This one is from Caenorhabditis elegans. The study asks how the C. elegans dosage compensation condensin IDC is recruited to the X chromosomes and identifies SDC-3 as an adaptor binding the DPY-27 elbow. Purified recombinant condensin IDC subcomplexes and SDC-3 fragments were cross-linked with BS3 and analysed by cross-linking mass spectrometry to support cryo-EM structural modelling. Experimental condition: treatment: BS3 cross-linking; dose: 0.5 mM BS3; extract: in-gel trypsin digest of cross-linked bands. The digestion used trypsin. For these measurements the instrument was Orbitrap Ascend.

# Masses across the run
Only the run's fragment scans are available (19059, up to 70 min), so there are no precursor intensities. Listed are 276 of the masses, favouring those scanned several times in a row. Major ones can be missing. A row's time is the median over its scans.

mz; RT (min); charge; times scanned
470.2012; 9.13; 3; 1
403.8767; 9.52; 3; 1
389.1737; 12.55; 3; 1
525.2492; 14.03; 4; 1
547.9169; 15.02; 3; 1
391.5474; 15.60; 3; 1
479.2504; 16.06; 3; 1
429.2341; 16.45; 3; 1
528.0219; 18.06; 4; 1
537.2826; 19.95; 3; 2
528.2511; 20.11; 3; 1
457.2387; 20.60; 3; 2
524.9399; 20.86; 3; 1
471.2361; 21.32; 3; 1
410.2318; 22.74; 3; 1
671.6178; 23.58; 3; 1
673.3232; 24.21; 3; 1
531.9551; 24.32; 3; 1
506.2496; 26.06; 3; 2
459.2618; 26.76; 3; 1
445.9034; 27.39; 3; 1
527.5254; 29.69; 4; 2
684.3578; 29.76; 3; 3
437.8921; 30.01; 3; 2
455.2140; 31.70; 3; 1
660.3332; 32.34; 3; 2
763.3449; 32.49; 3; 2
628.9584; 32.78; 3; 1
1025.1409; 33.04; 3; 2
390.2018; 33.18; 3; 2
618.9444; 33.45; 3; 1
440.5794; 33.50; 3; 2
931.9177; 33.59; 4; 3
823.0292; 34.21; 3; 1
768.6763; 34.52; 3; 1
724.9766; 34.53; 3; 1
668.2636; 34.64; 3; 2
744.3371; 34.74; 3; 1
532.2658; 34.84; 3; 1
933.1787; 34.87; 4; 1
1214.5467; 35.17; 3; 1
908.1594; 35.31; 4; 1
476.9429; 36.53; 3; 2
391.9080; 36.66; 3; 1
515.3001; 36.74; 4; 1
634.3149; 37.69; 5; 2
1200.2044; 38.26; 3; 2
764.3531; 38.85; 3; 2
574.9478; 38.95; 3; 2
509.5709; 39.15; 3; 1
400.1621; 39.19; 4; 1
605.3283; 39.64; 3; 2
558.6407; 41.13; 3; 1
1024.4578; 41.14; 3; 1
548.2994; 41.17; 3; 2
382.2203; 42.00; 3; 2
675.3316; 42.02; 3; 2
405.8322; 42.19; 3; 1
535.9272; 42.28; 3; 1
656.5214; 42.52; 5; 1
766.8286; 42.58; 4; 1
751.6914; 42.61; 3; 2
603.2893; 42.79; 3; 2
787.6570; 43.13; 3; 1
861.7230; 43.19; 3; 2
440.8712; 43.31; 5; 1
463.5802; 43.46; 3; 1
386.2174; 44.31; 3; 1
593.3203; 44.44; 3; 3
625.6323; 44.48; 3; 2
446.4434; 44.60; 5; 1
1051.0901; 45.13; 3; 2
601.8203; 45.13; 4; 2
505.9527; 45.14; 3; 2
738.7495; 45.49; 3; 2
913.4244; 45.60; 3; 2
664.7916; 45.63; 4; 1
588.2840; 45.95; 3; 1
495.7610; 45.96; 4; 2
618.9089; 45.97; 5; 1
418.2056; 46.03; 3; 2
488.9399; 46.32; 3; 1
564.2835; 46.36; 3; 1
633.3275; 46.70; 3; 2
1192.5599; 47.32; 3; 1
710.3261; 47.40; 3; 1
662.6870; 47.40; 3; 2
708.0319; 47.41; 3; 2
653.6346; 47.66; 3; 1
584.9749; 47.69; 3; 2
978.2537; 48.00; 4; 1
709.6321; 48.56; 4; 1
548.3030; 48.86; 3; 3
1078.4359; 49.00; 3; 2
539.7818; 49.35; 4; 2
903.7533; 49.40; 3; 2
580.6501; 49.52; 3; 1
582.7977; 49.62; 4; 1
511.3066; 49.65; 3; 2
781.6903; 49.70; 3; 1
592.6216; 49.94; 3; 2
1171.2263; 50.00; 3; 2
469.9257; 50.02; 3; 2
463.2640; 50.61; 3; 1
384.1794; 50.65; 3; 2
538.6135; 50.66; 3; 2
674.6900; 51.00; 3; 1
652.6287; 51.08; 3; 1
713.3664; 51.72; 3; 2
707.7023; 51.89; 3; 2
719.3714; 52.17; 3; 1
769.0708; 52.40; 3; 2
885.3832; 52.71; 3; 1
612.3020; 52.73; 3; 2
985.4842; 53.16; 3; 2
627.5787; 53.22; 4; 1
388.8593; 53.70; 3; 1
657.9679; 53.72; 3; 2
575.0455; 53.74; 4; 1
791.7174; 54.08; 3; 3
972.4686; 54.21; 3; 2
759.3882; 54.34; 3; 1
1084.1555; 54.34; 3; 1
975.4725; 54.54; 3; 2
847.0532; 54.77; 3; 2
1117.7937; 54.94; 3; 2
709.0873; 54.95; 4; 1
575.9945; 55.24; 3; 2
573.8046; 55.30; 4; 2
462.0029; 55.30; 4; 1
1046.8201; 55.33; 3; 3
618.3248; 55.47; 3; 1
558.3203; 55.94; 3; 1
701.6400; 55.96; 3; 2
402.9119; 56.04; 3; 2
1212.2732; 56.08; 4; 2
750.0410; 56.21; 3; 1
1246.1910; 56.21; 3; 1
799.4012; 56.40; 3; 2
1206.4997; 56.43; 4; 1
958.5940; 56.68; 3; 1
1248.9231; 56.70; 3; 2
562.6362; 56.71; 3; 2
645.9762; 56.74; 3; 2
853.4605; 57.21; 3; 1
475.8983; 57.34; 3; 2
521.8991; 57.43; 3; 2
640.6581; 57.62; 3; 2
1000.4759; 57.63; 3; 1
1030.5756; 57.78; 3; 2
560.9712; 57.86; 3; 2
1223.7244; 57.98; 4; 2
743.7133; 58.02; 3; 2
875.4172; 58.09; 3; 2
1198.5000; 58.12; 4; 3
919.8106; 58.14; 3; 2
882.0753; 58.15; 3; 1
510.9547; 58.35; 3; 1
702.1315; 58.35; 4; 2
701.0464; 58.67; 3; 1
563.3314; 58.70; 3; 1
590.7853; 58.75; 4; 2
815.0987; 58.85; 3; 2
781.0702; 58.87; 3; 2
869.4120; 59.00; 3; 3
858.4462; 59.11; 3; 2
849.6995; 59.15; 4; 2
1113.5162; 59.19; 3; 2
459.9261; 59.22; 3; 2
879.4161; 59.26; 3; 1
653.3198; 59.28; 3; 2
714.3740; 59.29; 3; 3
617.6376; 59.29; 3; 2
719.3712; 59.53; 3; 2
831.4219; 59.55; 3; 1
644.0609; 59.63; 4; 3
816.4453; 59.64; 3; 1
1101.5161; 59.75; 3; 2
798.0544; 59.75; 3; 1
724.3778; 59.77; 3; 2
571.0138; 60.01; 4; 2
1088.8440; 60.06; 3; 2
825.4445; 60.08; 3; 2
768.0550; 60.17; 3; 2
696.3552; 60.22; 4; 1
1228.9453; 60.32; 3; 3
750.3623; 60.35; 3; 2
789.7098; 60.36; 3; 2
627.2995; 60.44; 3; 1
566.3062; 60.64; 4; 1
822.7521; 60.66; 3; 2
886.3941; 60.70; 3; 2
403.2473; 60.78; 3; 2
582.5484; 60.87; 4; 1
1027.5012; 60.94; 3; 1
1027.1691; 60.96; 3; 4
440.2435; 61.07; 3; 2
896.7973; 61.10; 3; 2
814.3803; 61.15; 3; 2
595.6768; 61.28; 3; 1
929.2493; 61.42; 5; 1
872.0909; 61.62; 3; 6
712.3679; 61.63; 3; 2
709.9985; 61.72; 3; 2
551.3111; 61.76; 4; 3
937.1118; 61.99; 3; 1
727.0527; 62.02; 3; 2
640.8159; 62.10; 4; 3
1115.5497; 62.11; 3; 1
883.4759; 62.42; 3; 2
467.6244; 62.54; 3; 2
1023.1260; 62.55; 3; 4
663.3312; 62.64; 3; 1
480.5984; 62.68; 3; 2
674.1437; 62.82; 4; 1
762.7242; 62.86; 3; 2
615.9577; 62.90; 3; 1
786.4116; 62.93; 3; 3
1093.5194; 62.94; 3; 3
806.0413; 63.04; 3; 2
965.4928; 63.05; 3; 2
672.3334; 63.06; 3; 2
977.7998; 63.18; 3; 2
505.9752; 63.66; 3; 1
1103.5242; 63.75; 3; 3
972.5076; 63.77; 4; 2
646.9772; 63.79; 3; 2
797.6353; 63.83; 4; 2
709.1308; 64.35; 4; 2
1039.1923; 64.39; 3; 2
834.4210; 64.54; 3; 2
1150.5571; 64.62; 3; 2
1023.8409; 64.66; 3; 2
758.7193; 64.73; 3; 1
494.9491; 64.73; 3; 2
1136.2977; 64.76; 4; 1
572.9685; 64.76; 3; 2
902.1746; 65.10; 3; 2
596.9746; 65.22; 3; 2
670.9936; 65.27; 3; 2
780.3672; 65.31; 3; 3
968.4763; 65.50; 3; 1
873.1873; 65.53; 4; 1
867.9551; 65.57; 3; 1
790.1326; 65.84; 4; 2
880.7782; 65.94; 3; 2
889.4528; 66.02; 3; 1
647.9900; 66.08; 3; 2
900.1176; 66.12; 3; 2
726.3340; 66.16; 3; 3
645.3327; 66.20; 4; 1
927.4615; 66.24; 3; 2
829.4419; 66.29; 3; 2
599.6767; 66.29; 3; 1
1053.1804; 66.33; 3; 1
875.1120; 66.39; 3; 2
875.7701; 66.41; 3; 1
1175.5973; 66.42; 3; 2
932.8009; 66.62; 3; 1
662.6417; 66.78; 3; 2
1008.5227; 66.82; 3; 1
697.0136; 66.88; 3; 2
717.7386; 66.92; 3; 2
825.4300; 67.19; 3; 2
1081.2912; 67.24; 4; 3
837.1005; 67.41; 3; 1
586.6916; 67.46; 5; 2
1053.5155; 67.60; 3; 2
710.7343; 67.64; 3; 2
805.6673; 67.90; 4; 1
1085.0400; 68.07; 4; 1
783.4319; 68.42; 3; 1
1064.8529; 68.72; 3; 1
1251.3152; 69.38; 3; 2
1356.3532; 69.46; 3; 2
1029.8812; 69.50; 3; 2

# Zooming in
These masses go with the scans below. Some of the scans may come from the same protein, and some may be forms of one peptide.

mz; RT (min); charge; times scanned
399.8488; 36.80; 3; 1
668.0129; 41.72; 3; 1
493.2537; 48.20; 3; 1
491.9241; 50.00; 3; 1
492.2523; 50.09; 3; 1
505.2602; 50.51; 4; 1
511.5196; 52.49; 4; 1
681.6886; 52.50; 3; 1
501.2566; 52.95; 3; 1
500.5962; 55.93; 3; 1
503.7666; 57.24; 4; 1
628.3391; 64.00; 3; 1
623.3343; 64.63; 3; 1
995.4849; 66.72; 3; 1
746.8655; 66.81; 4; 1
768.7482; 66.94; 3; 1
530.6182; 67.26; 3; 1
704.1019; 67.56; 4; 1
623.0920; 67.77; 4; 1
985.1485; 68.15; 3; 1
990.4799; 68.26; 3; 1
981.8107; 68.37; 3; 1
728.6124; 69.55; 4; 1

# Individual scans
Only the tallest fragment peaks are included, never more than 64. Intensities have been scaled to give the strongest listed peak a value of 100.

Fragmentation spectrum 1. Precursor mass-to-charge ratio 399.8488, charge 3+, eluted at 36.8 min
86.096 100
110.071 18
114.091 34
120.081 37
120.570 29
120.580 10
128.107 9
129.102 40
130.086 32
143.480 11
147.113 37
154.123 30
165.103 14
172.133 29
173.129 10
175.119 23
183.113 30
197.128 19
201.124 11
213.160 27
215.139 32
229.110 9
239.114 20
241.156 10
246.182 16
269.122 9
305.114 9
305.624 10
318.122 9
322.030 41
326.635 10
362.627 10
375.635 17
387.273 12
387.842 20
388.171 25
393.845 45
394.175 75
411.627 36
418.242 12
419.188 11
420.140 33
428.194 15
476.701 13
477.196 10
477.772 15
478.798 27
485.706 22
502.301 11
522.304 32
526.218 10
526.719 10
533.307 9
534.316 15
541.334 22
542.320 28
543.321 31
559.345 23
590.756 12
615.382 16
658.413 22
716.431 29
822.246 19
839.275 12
What each peak is:
147.113 y1
246.182 y2
428.194 y7^2
485.706 y8^2
839.275 b7
129.102 y1-H2O
130.086 y1-NH3
305.624 y5-NH3^2
419.188 y7-H2O^2
476.701 y8-H2O^2
477.196 y8-NH3^2
822.246 b7-NH3
393.845 parent-H2O^3
394.175 parent-NH3^3
86.096 immonium L/I
Ranking:
#1 QVDLDDDIVK + a calcium ion in place of two protons (+37.947 Da) (site open) [very likely]
Protein: Condensin complex subunit 1 (dpy-28, Q9U2M1)

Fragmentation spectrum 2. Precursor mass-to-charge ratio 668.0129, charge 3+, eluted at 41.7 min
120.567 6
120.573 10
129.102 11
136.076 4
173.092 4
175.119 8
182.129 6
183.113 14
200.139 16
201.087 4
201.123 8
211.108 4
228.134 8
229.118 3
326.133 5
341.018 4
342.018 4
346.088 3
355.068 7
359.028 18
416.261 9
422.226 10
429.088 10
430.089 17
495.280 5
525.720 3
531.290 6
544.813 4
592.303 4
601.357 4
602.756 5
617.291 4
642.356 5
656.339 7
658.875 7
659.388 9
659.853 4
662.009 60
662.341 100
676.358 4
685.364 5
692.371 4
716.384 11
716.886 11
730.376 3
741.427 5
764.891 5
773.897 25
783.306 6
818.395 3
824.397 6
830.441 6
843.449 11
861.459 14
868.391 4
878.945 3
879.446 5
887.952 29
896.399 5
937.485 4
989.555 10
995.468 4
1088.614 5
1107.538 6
What each peak is:
175.119 y1
416.261 y3
531.290 y4
659.388 y5
861.459 y6
989.555 y7
495.280 y7^2
1088.614 y8
544.813 y8^2
601.357 y9^2
658.875 y10^2
716.384 y11^2
773.897 y12^2
830.441 y13^2
887.952 y14^2
592.303 y14^3
937.485 y15^2
228.134 b2
642.356 y5-NH3
843.449 y6-H2O
422.226 y6-H2O^2
764.891 y12-H2O^2
878.945 y14-H2O^2
879.446 y14-NH3^2
211.108 b2-NH3
326.133 b3-NH3
896.399 b8-H2O
995.468 b9-H2O
200.139 a2
662.009 parent-H2O^3
662.341 parent-NH3^3
201.123 internal DL-CO
229.118 internal DL
346.088 internal DDD
716.886 y11^2+i
Ranking:
#1 QVDLDDDIVKW[+15.9949]KDIQR [very likely]
Protein: Condensin complex subunit 1 (dpy-28, Q9U2M1)

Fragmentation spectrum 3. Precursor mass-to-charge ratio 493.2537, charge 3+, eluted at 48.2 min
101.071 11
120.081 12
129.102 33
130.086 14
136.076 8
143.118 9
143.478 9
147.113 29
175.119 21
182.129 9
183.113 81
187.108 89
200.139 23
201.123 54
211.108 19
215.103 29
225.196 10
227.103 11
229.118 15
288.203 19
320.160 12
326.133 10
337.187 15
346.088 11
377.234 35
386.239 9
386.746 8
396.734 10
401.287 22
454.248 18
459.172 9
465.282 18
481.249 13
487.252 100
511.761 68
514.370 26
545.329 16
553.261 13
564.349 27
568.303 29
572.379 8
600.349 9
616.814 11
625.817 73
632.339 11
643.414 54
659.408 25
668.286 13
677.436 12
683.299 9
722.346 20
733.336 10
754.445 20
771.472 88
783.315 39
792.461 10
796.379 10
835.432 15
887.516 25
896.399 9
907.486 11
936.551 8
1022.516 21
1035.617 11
Against scan 1, this peptide measures about 280.21 Da heavier. Recurring here: that scan's y1. Shifted by that mass, divided by the ion's charge: that scan's y7^2 to 568.303 (y9^2 here), y8^2 to 625.817 (y10^2 here).
What each peak is:
147.113 y1
337.187 y2
465.282 y3
564.349 y4
677.436 y5
792.461 y6
396.734 y6^2
907.486 y7
454.248 y7^2
1022.516 y8
511.761 y8^2
568.303 y9^2
625.817 y10^2
129.102 y1-H2O
130.086 y1-NH3
320.160 y2-NH3
616.814 y10-H2O^2
211.108 b2-NH3
326.133 b3-NH3
553.261 b5-H2O
668.286 b6-H2O
783.315 b7-H2O
896.399 b8-H2O
101.071 a1
200.139 a2
487.252 parent-H2O^3
187.108 internal VD-CO
201.123 internal DL-CO
215.103 internal VD
229.118 internal DL
346.088 internal DDD
459.172 internal DLDD
Ranking:
#1 QVDLDDDIVKW[+3.9949]K [very likely]
Protein: Condensin complex subunit 1 (dpy-28, Q9U2M1)

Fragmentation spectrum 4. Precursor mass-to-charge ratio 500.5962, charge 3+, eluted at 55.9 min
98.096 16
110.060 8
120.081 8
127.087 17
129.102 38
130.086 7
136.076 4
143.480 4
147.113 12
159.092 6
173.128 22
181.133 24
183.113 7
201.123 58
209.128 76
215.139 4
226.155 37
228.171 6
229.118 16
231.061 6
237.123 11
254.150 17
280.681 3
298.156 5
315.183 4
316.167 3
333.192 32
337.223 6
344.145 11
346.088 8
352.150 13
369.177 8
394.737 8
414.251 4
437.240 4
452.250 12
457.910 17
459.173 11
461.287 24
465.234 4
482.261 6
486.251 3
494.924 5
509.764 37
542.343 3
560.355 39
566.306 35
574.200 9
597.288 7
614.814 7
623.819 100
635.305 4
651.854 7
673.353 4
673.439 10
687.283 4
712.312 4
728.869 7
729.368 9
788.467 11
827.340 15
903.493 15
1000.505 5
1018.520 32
What each peak is:
147.113 y1
333.192 y2
461.287 y3
560.355 y4
280.681 y4^2
673.439 y5
337.223 y5^2
788.467 y6
394.737 y6^2
903.493 y7
452.250 y7^2
1018.520 y8
509.764 y8^2
566.306 y9^2
623.819 y10^2
673.353 y11^2
254.150 b2
369.177 b3
482.261 b4
597.288 b5
712.312 b6
827.340 b7
129.102 y1-H2O
130.086 y1-NH3
315.183 y2-H2O
316.167 y2-NH3
542.343 y4-H2O
1000.505 y8-H2O
614.814 y10-H2O^2
237.123 b2-NH3
352.150 b3-NH3
465.234 b4-NH3
127.087 a1
226.155 a2
494.924 parent-NH3^3
201.123 internal DL-CO
228.171 internal VK
229.118 internal DL
231.061 internal DD
344.145 internal DLD
346.088 internal DDD
414.251 internal VKW
459.173 internal DLDD
159.092 immonium W
Ranking:
#1 [+26.0157]-QVDLDDDIVKWK [very likely]
Protein: Condensin complex subunit 1 (dpy-28, Q9U2M1)

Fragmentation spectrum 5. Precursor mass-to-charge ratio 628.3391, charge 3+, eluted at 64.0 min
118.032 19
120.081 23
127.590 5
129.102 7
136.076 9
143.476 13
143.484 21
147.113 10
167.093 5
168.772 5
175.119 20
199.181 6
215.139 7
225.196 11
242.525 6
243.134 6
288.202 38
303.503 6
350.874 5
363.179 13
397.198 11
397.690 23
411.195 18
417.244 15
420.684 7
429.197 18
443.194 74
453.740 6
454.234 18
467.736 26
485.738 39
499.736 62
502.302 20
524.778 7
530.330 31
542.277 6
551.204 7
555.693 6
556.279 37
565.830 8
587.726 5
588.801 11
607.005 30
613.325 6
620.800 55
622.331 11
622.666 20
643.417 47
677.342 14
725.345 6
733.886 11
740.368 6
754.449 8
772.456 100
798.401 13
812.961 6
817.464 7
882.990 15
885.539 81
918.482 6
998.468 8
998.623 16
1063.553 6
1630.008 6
What each peak is:
175.119 y1
288.202 y2
417.244 y3
530.330 y4
643.417 y5
772.456 y6
885.539 y7
998.623 y8
725.345 b5
363.179 b5^2
443.194 b6^2
998.468 b7
499.736 b7^2
556.279 b8^2
620.800 b9^2
677.342 b10^2
733.886 b11^2
798.401 b12^2
754.449 y6-H2O
167.093 a1
607.005 parent-CH4SO^3
622.331 parent-H2O^3
622.666 parent-NH3^3
215.139 internal LE-CO
243.134 internal LE
Ranking:
#1 H[+57.0215]RM[+15.9949]INC[+57.0215]LLELLELR [toss-up]
#2 [+57.0215]-HRM[+15.9949]INC[+57.0215]LLELLELR [long shot]
Too few site-determining ions to place the modification firmly.
Protein: Condensin complex subunit 1 (dpy-28, Q9U2M1), if the peptide is right

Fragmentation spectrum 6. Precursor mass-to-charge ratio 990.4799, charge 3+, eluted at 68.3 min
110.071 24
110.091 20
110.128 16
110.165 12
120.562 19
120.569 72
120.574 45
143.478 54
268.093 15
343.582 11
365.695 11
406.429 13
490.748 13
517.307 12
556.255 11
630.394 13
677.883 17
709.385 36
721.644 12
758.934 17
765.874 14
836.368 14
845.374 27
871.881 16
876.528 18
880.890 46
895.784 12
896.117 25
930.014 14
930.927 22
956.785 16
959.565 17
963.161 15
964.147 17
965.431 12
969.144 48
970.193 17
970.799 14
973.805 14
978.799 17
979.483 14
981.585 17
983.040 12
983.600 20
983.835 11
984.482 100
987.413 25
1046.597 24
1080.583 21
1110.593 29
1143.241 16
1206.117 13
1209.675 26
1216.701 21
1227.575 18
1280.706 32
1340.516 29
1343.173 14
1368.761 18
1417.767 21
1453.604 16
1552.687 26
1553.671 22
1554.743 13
What each peak is: -
Ranking: unknown

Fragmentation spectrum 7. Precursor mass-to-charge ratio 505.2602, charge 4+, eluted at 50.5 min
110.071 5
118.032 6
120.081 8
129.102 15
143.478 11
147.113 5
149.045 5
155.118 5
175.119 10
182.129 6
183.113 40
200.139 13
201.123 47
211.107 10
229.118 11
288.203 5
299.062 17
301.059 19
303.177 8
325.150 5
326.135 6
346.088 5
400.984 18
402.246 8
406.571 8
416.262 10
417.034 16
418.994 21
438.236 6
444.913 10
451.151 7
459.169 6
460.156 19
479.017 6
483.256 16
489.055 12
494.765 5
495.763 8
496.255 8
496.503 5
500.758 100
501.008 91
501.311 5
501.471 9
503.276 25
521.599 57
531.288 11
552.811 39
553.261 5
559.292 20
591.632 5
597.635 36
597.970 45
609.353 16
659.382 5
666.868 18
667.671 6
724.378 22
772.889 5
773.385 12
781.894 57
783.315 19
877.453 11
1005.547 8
Against scan 2, the neutral mass is about 15.99 Da heavier. Recurring here: scan 2's y1, y3, y4 and y5. Shifted by that mass, divided by the ion's charge: scan 2's y6 to 877.453, y7 to 1005.547, y7^2 to 503.276, y8^2 to 552.811, y9^2 to 609.353.
What each peak is:
175.119 y1
303.177 y2
416.262 y3
531.288 y4
659.382 y5
877.453 y6
1005.547 y7
503.276 y7^2
552.811 y8^2
609.353 y9^2
406.571 y9^3
666.868 y10^2
444.913 y10^3
724.378 y11^2
483.256 y11^3
781.894 y12^2
521.599 y12^3
559.292 y13^3
597.635 y14^3
494.765 y7-NH3^2
772.889 y12-H2O^2
773.385 y12-NH3^2
211.107 b2-NH3
325.150 b3-H2O
326.135 b3-NH3
438.236 b4-H2O
553.261 b5-H2O
783.315 b7-H2O
200.139 a2
500.758 parent-H2O^4
501.008 parent-NH3^4
201.123 internal DL-CO
229.118 internal DL
346.088 internal DDD
459.169 internal DLDD
597.970 y14^3+i
Ranking:
#1 QVDLDDDIVKW[+31.9898]KDIQR [very likely]
Protein: Condensin complex subunit 1 (dpy-28, Q9U2M1)

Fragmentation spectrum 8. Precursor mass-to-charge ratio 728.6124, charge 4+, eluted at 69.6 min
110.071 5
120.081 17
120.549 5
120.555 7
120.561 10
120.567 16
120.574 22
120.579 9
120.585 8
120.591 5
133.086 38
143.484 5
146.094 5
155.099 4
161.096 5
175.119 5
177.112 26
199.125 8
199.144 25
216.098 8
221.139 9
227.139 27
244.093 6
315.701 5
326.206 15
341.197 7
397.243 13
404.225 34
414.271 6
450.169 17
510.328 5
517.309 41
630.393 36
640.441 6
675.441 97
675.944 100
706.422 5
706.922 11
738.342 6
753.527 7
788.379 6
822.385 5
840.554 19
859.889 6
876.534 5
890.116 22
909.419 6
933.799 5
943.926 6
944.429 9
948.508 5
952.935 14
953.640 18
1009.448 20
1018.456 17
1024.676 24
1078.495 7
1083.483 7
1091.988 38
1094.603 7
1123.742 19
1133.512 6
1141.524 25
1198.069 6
What each peak is:
175.119 y1
404.225 y3
517.309 y4
630.393 y5
315.701 y5^2
876.534 y7
1094.603 y9
890.116 y24^3
244.093 b2
859.889 b16^2
909.419 b17^2
952.935 b18^2
1018.456 b19^2
1091.988 b20^2
1141.524 b21^2
1198.069 b22^2
943.926 b18-H2O^2
944.429 b18-NH3^2
1009.448 b19-H2O^2
1083.483 b20-NH3^2
216.098 a2
110.071 immonium H
120.081 immonium F
Ranking:
#1 NESGEDHSVDVELVHAVSMFVILTQR [very likely]
Protein: Condensin complex subunit 1 (dpy-28, Q9U2M1)

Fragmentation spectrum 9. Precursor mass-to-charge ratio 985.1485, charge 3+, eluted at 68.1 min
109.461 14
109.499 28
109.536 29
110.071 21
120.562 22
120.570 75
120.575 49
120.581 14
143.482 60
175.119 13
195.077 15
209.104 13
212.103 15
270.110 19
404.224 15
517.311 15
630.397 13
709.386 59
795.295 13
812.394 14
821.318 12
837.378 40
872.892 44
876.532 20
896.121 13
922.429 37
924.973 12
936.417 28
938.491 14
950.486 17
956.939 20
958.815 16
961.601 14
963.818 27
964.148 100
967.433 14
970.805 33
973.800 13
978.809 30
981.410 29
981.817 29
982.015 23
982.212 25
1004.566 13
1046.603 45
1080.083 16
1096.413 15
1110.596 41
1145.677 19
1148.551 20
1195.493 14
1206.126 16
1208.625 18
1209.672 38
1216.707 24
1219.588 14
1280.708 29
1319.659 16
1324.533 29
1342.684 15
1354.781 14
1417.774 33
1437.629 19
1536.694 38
What each peak is:
175.119 y1
404.224 y3
517.311 y4
630.397 y5
876.532 y7
1110.596 y9
1209.672 y10
1280.708 y11
1417.774 y12
709.386 y12^2
1080.083 y19^2
1206.126 y21^2
1342.684 y24^2
270.110 b2
795.295 b7
1096.413 b10
1195.493 b11
1324.533 b12
1437.629 b13
1536.694 b14
837.378 b15^2
872.892 b16^2
922.429 b17^2
1046.603 y9-CH4SO
1145.677 y10-CH4SO
1216.707 y11-CH4SO
956.939 b18-H2O^2
963.818 parent-CH4SO^3
209.104 internal HA
110.071 immonium H
Ranking:
#1 [+26.0157]-NESGEDHSVDVELVHAVSM[+15.9949]FVILTQR [long shot]
Protein: Condensin complex subunit 1 (dpy-28, Q9U2M1), if the peptide is right

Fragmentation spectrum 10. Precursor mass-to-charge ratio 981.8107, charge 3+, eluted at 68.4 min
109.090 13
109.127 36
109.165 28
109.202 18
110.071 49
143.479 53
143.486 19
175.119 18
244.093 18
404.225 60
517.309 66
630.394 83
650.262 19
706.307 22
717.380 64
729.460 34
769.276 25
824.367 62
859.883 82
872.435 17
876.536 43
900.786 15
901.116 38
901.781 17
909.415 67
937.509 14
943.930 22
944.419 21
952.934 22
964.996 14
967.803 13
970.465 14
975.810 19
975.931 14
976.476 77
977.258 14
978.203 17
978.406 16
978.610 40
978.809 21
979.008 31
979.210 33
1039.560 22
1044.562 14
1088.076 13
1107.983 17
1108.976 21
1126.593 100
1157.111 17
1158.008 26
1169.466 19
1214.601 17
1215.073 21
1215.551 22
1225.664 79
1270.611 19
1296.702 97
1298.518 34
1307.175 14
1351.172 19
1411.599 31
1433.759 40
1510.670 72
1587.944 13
Against scan 8, the neutral mass is about 31.99 Da heavier. Recurring here: that scan's b16^2, b17^2, b18^2, y1, y3, y4, y5 and y7. Shifted by that mass, divided by the ion's charge: that scan's b20^2 to 1107.983, y9 to 1126.593, y24^3 to 900.786.
What each peak is:
175.119 y1
404.225 y3
517.309 y4
630.394 y5
729.460 y6
876.536 y7
1039.560 y8
1126.593 y9
1225.664 y10
1296.702 y11
1433.759 y12
717.380 y12^2
937.509 y16^2
1044.562 y18^2
1088.076 y19^2
900.786 y24^3
244.093 b2
769.276 b7
1169.466 b11
1298.518 b12
1411.599 b13
706.307 b13^2
1510.670 b14
824.367 b15^2
859.883 b16^2
909.415 b17^2
952.934 b18^2
1107.983 b20^2
1270.611 b23^2
943.930 b18-H2O^2
944.419 b18-NH3^2
975.810 parent-H2O^3
110.071 immonium H
901.116 y24^3+i
Ranking:
#1 NESGEDHSVDVELVHAVSM[+31.9898]FVILTQR [very likely]
Protein: Condensin complex subunit 1 (dpy-28, Q9U2M1)

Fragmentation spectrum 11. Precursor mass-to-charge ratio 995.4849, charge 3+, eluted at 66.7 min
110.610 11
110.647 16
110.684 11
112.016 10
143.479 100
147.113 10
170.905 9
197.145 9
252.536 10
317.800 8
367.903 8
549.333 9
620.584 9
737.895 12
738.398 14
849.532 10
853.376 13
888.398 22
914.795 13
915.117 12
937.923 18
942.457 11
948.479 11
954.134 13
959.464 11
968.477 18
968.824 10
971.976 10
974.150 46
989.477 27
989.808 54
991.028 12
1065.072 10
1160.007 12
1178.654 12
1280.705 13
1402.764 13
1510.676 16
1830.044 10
What each peak is:
1280.705 y11
737.895 y12^2
1065.072 y18^2
1510.676 b14
888.398 b16^2
937.923 b17^2
974.150 parent-CH4SO^3
989.477 parent-H2O^3
989.808 parent-NH3^3
738.398 y12^2+i
Ranking:
#1 NESGEDHSVDVELVH[+57.0215]AVSM[+15.9949]FVILTQR [toss-up]
Protein: Condensin complex subunit 1 (dpy-28, Q9U2M1), if the peptide is right

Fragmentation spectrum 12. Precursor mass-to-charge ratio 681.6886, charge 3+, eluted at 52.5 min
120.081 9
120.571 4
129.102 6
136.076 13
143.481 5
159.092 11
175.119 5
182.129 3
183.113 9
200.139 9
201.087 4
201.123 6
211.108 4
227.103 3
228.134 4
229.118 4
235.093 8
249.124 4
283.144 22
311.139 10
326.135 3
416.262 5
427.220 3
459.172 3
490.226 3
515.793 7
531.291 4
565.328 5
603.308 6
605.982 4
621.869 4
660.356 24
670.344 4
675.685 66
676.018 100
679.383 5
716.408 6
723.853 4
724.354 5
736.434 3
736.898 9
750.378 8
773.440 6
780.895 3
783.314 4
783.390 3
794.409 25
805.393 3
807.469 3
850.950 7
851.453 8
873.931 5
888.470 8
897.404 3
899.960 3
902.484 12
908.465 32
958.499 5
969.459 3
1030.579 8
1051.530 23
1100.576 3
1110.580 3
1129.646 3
Against scan 7, the neutral mass is about 25.03 Da heavier. Shared peaks include scan 7's y1, y3 and y4. Moved by the same mass, divided by the ion's charge: that scan's y6 to 902.484, y7 to 1030.579, y7^2 to 515.793, y8^2 to 565.328, y9^2 to 621.869.
What each peak is:
175.119 y1
416.262 y3
531.291 y4
716.408 y5
902.484 y6
1030.579 y7
515.793 y7^2
1129.646 y8
565.328 y8^2
621.869 y9^2
679.383 y10^2
736.898 y11^2
794.409 y12^2
850.950 y13^2
908.465 y14^2
605.982 y14^3
228.134 b2
899.960 y14-NH3^2
211.108 b2-NH3
326.135 b3-NH3
783.314 b7-H2O
805.393 b13-H2O^2
200.139 a2
675.685 parent-H2O^3
676.018 parent-NH3^3
201.123 internal DL-CO
229.118 internal DL
459.172 internal DLDD
159.092 immonium W
851.453 y13^2+i
Ranking:
#1 QVDLDDDIVKWK[+57.0215]DIQR [likely]
Protein: Condensin complex subunit 1 (dpy-28, Q9U2M1), if the peptide is right

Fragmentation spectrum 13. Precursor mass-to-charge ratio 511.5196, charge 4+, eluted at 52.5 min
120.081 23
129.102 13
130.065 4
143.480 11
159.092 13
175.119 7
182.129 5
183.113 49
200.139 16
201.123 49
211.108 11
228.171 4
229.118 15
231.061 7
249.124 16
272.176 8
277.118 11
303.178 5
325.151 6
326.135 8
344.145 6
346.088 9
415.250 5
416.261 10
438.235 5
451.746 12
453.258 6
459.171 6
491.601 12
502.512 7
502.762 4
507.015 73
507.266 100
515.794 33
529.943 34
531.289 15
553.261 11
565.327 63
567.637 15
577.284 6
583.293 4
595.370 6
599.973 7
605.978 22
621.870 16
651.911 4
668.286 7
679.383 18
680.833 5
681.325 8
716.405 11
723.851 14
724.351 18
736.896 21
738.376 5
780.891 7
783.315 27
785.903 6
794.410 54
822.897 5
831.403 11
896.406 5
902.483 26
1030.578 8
Compared with scan 7, the neutral mass is about 25.04 Da heavier. Shared peaks include that scan's y1, y2, y3 and y4. Shifted by that mass, divided by the ion's charge: that scan's y6 to 902.483, y7 to 1030.578, y7^2 to 515.794, y8^2 to 565.327, y9^2 to 621.870.
What each peak is:
175.119 y1
303.178 y2
416.261 y3
531.289 y4
716.405 y5
902.483 y6
451.746 y6^2
1030.578 y7
515.794 y7^2
565.327 y8^2
621.870 y9^2
679.383 y10^2
453.258 y10^3
736.896 y11^2
491.601 y11^3
794.410 y12^2
529.943 y12^3
567.637 y13^3
605.978 y14^3
785.903 y12-NH3^2
211.108 b2-NH3
325.151 b3-H2O
326.135 b3-NH3
438.235 b4-H2O
553.261 b5-H2O
668.286 b6-H2O
783.315 b7-H2O
896.406 b8-H2O
200.139 a2
507.015 parent-H2O^4
507.266 parent-NH3^4
201.123 internal DL-CO
228.171 internal VK
229.118 internal DL
231.061 internal DD
344.145 internal DLD
346.088 internal DDD
459.171 internal DLDD
159.092 immonium W
Ranking:
#1 QVDLDDDIVKWK[+57.0215]DIQR [very likely]
Protein: Condensin complex subunit 1 (dpy-28, Q9U2M1)

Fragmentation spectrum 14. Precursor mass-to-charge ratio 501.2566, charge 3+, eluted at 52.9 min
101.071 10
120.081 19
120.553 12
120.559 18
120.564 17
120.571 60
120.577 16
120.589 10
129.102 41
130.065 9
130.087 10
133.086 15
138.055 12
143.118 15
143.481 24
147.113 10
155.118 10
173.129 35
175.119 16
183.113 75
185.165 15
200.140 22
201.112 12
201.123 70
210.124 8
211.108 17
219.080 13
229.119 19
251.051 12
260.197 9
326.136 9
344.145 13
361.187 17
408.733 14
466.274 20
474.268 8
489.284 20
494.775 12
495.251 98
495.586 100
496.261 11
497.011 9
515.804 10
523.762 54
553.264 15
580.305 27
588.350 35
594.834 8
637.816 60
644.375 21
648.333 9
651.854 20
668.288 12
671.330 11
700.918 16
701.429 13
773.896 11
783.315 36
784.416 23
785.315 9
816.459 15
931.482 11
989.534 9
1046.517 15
What each peak is: -
Ranking: no reliable match

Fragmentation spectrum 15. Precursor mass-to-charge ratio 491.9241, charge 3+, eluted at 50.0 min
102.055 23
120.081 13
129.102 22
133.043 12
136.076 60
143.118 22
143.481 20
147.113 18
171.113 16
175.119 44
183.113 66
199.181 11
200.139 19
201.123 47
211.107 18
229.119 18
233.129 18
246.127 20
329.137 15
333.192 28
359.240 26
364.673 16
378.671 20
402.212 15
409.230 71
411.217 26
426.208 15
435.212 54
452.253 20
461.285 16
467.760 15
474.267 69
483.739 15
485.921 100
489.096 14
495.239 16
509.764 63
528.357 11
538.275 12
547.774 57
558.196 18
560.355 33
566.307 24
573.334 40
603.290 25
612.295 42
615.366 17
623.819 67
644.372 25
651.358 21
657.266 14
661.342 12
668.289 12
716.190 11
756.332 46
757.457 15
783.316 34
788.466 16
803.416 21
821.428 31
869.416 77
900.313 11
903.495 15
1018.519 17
Against scan 3, the neutral mass is about 3.99 Da lighter. Shared peaks include scan 3's y1. Shifted by that mass: that scan's y2 to 333.192, y3 to 461.285, y4 to 560.355, y6 to 788.466, y7 to 903.495.
What each peak is:
147.113 y1
333.192 y2
461.285 y3
560.355 y4
788.466 y6
903.495 y7
452.253 y7^2
1018.519 y8
509.764 y8^2
566.307 y9^2
623.819 y10^2
129.102 y1-H2O
211.107 b2-NH3
668.289 b6-H2O
783.316 b7-H2O
200.139 a2
485.921 parent-H2O^3
Ranking:
#1 QVDLDDDIVKWK [near certain]
Protein: Condensin complex subunit 1 (dpy-28, Q9U2M1)

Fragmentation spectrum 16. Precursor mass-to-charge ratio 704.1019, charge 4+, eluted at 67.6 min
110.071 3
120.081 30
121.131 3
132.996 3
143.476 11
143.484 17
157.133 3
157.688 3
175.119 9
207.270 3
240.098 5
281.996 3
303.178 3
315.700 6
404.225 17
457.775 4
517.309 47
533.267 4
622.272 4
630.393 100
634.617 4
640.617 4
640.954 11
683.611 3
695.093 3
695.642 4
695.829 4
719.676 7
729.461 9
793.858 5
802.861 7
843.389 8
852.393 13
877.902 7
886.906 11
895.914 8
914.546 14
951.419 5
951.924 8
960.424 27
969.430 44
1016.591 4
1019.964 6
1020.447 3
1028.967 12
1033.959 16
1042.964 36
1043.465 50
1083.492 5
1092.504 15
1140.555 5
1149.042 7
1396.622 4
Compared with scan 8, the neutral mass is about 98.04 Da lighter. Recurring here: that scan's y1, y3, y4, y5 and y5^2. Moved by the same mass, divided by the ion's charge: that scan's b19^2 to 969.430 (b18^2 here), b20^2 to 1042.964 (b19^2 here), b21^2 to 1092.504 (b20^2 here), b22^2 to 1149.042 (b21^2 here).
What each peak is:
175.119 y1
303.178 y2
404.225 y3
517.309 y4
630.393 y5
315.700 y5^2
729.461 y6
1396.622 b13
802.861 b15^2
852.393 b16^2
895.914 b17^2
969.430 b18^2
1042.964 b19^2
695.642 b19^3
1092.504 b20^2
1149.042 b21^2
793.858 b15-H2O^2
843.389 b16-H2O^2
886.906 b17-H2O^2
960.424 b18-H2O^2
1033.959 b19-H2O^2
1083.492 b20-H2O^2
110.071 immonium H
120.081 immonium F
1043.465 b19^2+i
Ranking:
#1 ESGEDHSVDVELVHAVSM[+15.9949]FVILTQR [very likely]
Protein: Condensin complex subunit 1 (dpy-28, Q9U2M1)

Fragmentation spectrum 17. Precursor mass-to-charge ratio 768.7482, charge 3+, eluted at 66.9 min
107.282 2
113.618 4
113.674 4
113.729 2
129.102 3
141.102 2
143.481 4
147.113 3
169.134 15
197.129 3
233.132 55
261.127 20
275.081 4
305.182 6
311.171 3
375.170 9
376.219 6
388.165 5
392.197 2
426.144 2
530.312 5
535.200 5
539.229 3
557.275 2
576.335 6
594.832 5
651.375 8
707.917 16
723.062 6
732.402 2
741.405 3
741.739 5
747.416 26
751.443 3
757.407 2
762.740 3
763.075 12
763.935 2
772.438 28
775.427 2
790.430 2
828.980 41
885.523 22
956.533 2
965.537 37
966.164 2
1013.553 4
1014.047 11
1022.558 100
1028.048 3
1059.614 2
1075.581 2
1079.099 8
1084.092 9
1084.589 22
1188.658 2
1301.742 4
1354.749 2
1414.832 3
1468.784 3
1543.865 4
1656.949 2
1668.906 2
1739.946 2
What each peak is:
147.113 y1
305.182 y3
376.219 y4
576.335 y6
790.430 y8
1059.614 y10
530.312 y10^2
1188.658 y11
594.832 y11^2
1301.742 y12
651.375 y12^2
1414.832 y13
707.917 y13^2
1543.865 y14
772.438 y14^2
1656.949 y15
828.980 y15^2
885.523 y16^2
965.537 y17^2
1022.558 y18^2
1079.099 y19^2
261.127 b2
375.170 b3
535.200 b4
129.102 y1-H2O
956.533 y17-H2O^2
1013.553 y18-H2O^2
1014.047 y18-NH3^2
197.129 b2-CH4SO
311.171 b3-CH4SO
233.132 a2
747.416 parent-CH4SO^3
762.740 parent-H2O^3
763.075 parent-NH3^3
275.081 internal NC[+57.0215]
388.165 internal INC[+57.0215]
Ranking:
#1 M[+15.9949]INC[+57.0215]LLELLELRVDTVAGTK [near certain]
Protein: Condensin complex subunit 1 (dpy-28, Q9U2M1)

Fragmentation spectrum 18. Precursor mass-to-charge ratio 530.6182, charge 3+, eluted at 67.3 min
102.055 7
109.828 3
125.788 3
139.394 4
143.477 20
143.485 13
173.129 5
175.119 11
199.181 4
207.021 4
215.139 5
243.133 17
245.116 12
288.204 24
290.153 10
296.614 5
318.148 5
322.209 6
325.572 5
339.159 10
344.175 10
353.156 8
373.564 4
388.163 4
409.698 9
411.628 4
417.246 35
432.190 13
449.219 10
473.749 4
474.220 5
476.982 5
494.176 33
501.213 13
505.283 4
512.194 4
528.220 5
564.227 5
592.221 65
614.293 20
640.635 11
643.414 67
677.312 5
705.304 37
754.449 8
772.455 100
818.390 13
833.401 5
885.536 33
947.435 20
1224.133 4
What each peak is:
175.119 y1
288.204 y2
417.246 y3
643.414 y5
322.209 y5^2
772.455 y6
885.536 y7
318.148 b2
432.190 b3
592.221 b4
705.304 b5
818.390 b6
947.435 b7
754.449 y6-H2O
528.220 b4-CH4SO
290.153 a2
564.227 a4
677.312 a5
215.139 internal LE-CO
243.133 internal LE
388.163 internal INC[+57.0215]
102.055 immonium E
Ranking:
#1 [+57.0215]-M[+15.9949]INC[+57.0215]LLELLELR [likely]
Protein: Condensin complex subunit 1 (dpy-28, Q9U2M1), if the peptide is right

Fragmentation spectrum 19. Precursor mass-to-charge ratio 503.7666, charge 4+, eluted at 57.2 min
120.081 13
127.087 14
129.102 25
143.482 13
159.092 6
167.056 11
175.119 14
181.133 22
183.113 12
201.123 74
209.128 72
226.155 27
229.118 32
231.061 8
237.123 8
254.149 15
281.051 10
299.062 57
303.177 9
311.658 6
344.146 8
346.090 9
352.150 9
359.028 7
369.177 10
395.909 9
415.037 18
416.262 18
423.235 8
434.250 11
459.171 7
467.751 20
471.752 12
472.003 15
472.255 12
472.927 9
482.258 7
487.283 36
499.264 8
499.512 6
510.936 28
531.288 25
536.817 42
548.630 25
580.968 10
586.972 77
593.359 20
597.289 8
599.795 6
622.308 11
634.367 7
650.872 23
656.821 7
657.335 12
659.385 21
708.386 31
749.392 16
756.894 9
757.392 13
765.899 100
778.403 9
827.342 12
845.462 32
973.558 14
Compared with scan 13, this peptide measures about 31.01 Da lighter. The peaks in common include scan 13's y1, y2, y3 and y4.
What each peak is:
175.119 y1
303.177 y2
416.262 y3
531.288 y4
659.385 y5
845.462 y6
423.235 y6^2
973.558 y7
487.283 y7^2
536.817 y8^2
593.359 y9^2
395.909 y9^3
650.872 y10^2
434.250 y10^3
708.386 y11^2
765.899 y12^2
510.936 y12^3
548.630 y13^3
586.972 y14^3
254.149 b2
369.177 b3
482.258 b4
597.289 b5
827.342 b7
756.894 y12-H2O^2
757.392 y12-NH3^2
237.123 b2-NH3
352.150 b3-NH3
127.087 a1
226.155 a2
499.264 parent-H2O^4
499.512 parent-NH3^4
201.123 internal DL-CO
229.118 internal DL
231.061 internal DD
344.146 internal DLD
346.090 internal DDD
459.171 internal DLDD
159.092 immonium W
Ranking:
#1 [+26.0157]-QVDLDDDIVKWKDIQR [likely]
Protein: Condensin complex subunit 1 (dpy-28, Q9U2M1), if the peptide is right

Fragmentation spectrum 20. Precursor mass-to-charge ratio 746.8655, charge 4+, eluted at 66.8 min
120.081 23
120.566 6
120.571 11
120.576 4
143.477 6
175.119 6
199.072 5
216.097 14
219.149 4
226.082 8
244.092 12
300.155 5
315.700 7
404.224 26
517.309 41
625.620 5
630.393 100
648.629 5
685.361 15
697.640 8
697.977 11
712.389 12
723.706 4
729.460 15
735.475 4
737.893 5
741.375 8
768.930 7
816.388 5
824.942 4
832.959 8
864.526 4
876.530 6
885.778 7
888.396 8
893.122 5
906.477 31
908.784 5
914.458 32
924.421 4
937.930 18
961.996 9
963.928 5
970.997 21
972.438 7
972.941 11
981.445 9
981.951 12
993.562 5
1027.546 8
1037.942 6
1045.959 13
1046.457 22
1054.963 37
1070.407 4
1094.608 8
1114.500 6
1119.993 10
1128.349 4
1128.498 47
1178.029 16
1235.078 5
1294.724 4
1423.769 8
What each peak is:
175.119 y1
404.224 y3
517.309 y4
630.393 y5
315.700 y5^2
729.460 y6
876.530 y7
737.893 y12^2
914.458 y24^3
244.092 b2
1070.407 b10
888.396 b16^2
937.930 b17^2
625.620 b17^3
981.445 b18^2
1054.963 b19^2
1128.498 b20^2
1178.029 b21^2
226.082 b2-H2O
972.438 b18-H2O^2
972.941 b18-NH3^2
1045.959 b19-H2O^2
1046.457 b19-NH3^2
1119.993 b20-NH3^2
216.097 a2
120.081 immonium F
981.951 b18^2+i
Ranking:
#1 NESGEDHSVDVELVH[+57.0215]AVSM[+15.9949]FVILTQR [long shot]
Protein: Condensin complex subunit 1 (dpy-28, Q9U2M1), if the peptide is right

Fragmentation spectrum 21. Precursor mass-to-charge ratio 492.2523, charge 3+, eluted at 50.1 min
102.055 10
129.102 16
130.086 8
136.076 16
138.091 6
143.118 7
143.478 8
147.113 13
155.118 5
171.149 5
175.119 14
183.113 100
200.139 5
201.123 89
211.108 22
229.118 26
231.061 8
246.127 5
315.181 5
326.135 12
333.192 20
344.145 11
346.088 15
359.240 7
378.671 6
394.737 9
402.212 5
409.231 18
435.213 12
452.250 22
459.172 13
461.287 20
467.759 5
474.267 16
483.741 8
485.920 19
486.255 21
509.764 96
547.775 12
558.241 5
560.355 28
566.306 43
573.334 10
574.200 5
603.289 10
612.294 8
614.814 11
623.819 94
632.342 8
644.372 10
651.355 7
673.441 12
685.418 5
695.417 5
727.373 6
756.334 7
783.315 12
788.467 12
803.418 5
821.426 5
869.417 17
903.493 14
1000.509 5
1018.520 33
Relative to scan 15, this peptide measures about 0.98 Da heavier. The peaks in common include scan 15's y4, y6, y7, y7^2, y8, y8^2, y9^2 and y10^2.
What each peak is:
147.113 y1
333.192 y2
461.287 y3
560.355 y4
673.441 y5
788.467 y6
394.737 y6^2
903.493 y7
452.250 y7^2
1018.520 y8
509.764 y8^2
566.306 y9^2
623.819 y10^2
229.118 b2
344.145 b3
129.102 y1-H2O
130.086 y1-NH3
315.181 y2-H2O
1000.509 y8-H2O
614.814 y10-H2O^2
211.108 b2-H2O
326.135 b3-H2O
102.055 a1
201.123 a2
231.061 internal DD
346.088 internal DDD
459.172 internal DLDD
Ranking:
#1 Q[+0.9840]VDLDDDIVKWK [near certain]
Protein: Condensin complex subunit 1 (dpy-28, Q9U2M1)

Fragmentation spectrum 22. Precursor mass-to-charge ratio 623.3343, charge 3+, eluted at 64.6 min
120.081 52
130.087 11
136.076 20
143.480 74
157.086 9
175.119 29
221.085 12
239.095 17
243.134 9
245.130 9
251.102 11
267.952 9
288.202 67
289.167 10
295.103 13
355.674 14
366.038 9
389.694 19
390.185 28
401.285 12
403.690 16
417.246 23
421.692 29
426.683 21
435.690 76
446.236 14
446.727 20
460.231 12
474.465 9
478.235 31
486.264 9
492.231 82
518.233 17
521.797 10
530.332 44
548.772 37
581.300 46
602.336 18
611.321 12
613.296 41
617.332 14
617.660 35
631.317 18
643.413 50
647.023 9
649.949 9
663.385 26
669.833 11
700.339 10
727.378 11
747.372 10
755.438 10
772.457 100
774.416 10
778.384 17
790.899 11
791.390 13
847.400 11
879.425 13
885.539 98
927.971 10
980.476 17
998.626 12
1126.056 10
What each peak is:
175.119 y1
288.202 y2
417.246 y3
530.332 y4
643.413 y5
772.457 y6
885.539 y7
998.626 y8
355.674 b5^2
435.690 b6^2
492.231 b7^2
548.772 b8^2
613.296 b9^2
669.833 b10^2
790.899 b12^2
755.438 y6-NH3
426.683 b6-H2O^2
617.332 parent-H2O^3
617.660 parent-NH3^3
243.134 internal LE
Ranking:
#1 [+42.0106]-HRM[+15.9949]INC[+57.0215]LLELLELR [toss-up]
Protein: Condensin complex subunit 1 (dpy-28, Q9U2M1), if the peptide is right

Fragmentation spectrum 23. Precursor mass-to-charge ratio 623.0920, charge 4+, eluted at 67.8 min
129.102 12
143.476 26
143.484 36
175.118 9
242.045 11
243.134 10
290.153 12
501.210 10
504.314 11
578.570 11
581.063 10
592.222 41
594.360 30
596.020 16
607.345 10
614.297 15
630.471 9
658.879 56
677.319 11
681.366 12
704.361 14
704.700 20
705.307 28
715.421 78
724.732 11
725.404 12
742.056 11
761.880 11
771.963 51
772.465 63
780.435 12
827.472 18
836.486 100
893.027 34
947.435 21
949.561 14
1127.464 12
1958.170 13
What each peak is:
504.314 y5
594.360 y11^2
658.879 y12^2
715.421 y13^2
771.963 y14^2
836.486 y15^2
893.027 y16^2
949.561 y17^2
724.732 y19^3
592.222 b4
705.307 b5
947.435 b7
129.102 y1-H2O
827.472 y15-H2O^2
290.153 a2
243.134 internal LE
772.465 y14^2+i
Ranking:
#1 [+57.0215]-M[+15.9949]INC[+57.0215]LLELLELRVDTVAGTKK [long shot]
Protein: Condensin complex subunit 1 (dpy-28, Q9U2M1), if the peptide is right

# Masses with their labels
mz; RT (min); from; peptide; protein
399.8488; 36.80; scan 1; QVDLDDDIVK, carrying a calcium ion in place of two protons (+37.947 Da) at an undetermined site; dpy-28
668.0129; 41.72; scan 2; QVDLDDDIVKW[+15.9949]KDIQR; dpy-28
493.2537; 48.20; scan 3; QVDLDDDIVKW[+3.9949]K; dpy-28
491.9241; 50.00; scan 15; QVDLDDDIVKWK; dpy-28
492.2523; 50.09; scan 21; Q[+0.9840]VDLDDDIVKWK; dpy-28
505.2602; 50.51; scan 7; QVDLDDDIVKW[+31.9898]KDIQR; dpy-28
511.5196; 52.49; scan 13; QVDLDDDIVKWK[+57.0215]DIQR; dpy-28
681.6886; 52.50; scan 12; QVDLDDDIVKWK[+57.0215]DIQR (uncertain); dpy-28, if the peptide is right
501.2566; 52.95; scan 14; not assigned; -
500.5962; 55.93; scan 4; [+26.0157]-QVDLDDDIVKWK; dpy-28
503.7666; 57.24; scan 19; [+26.0157]-QVDLDDDIVKWKDIQR (uncertain); dpy-28, if the peptide is right
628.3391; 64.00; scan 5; H[+57.0215]RM[+15.9949]INC[+57.0215]LLELLELR (uncertain); dpy-28, if the peptide is right
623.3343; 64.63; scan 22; [+42.0106]-HRM[+15.9949]INC[+57.0215]LLELLELR (only a guess); dpy-28, if the peptide is right
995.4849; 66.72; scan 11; NESGEDHSVDVELVH[+57.0215]AVSM[+15.9949]FVILTQR (only a guess); dpy-28, if the peptide is right
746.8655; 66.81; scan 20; NESGEDHSVDVELVH[+57.0215]AVSM[+15.9949]FVILTQR (only a guess); dpy-28, if the peptide is right
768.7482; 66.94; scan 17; M[+15.9949]INC[+57.0215]LLELLELRVDTVAGTK; dpy-28
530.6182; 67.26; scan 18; [+57.0215]-M[+15.9949]INC[+57.0215]LLELLELR (uncertain); dpy-28, if the peptide is right
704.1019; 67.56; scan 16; ESGEDHSVDVELVHAVSM[+15.9949]FVILTQR; dpy-28
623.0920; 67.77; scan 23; [+57.0215]-M[+15.9949]INC[+57.0215]LLELLELRVDTVAGTKK (only a guess); dpy-28, if the peptide is right
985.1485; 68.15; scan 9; [+26.0157]-NESGEDHSVDVELVHAVSM[+15.9949]FVILTQR (only a guess); dpy-28, if the peptide is right
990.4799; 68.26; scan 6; not assigned; -
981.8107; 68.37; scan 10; NESGEDHSVDVELVHAVSM[+31.9898]FVILTQR; dpy-28
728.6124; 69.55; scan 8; NESGEDHSVDVELVHAVSMFVILTQR; dpy-28

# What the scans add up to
- Scans 1, 2, 3, 4, 7, 8, 10, 13, 15, 16, 17 and 21: 6 peptides of Condensin complex subunit 1 (dpy-28, Q9U2M1). These scans cover residues 135-160, 190-205 and 208-227 of its 1499 residues. Scans 5, 9, 11, 12, 18, 19, 20, 22 and 23 may belong here too.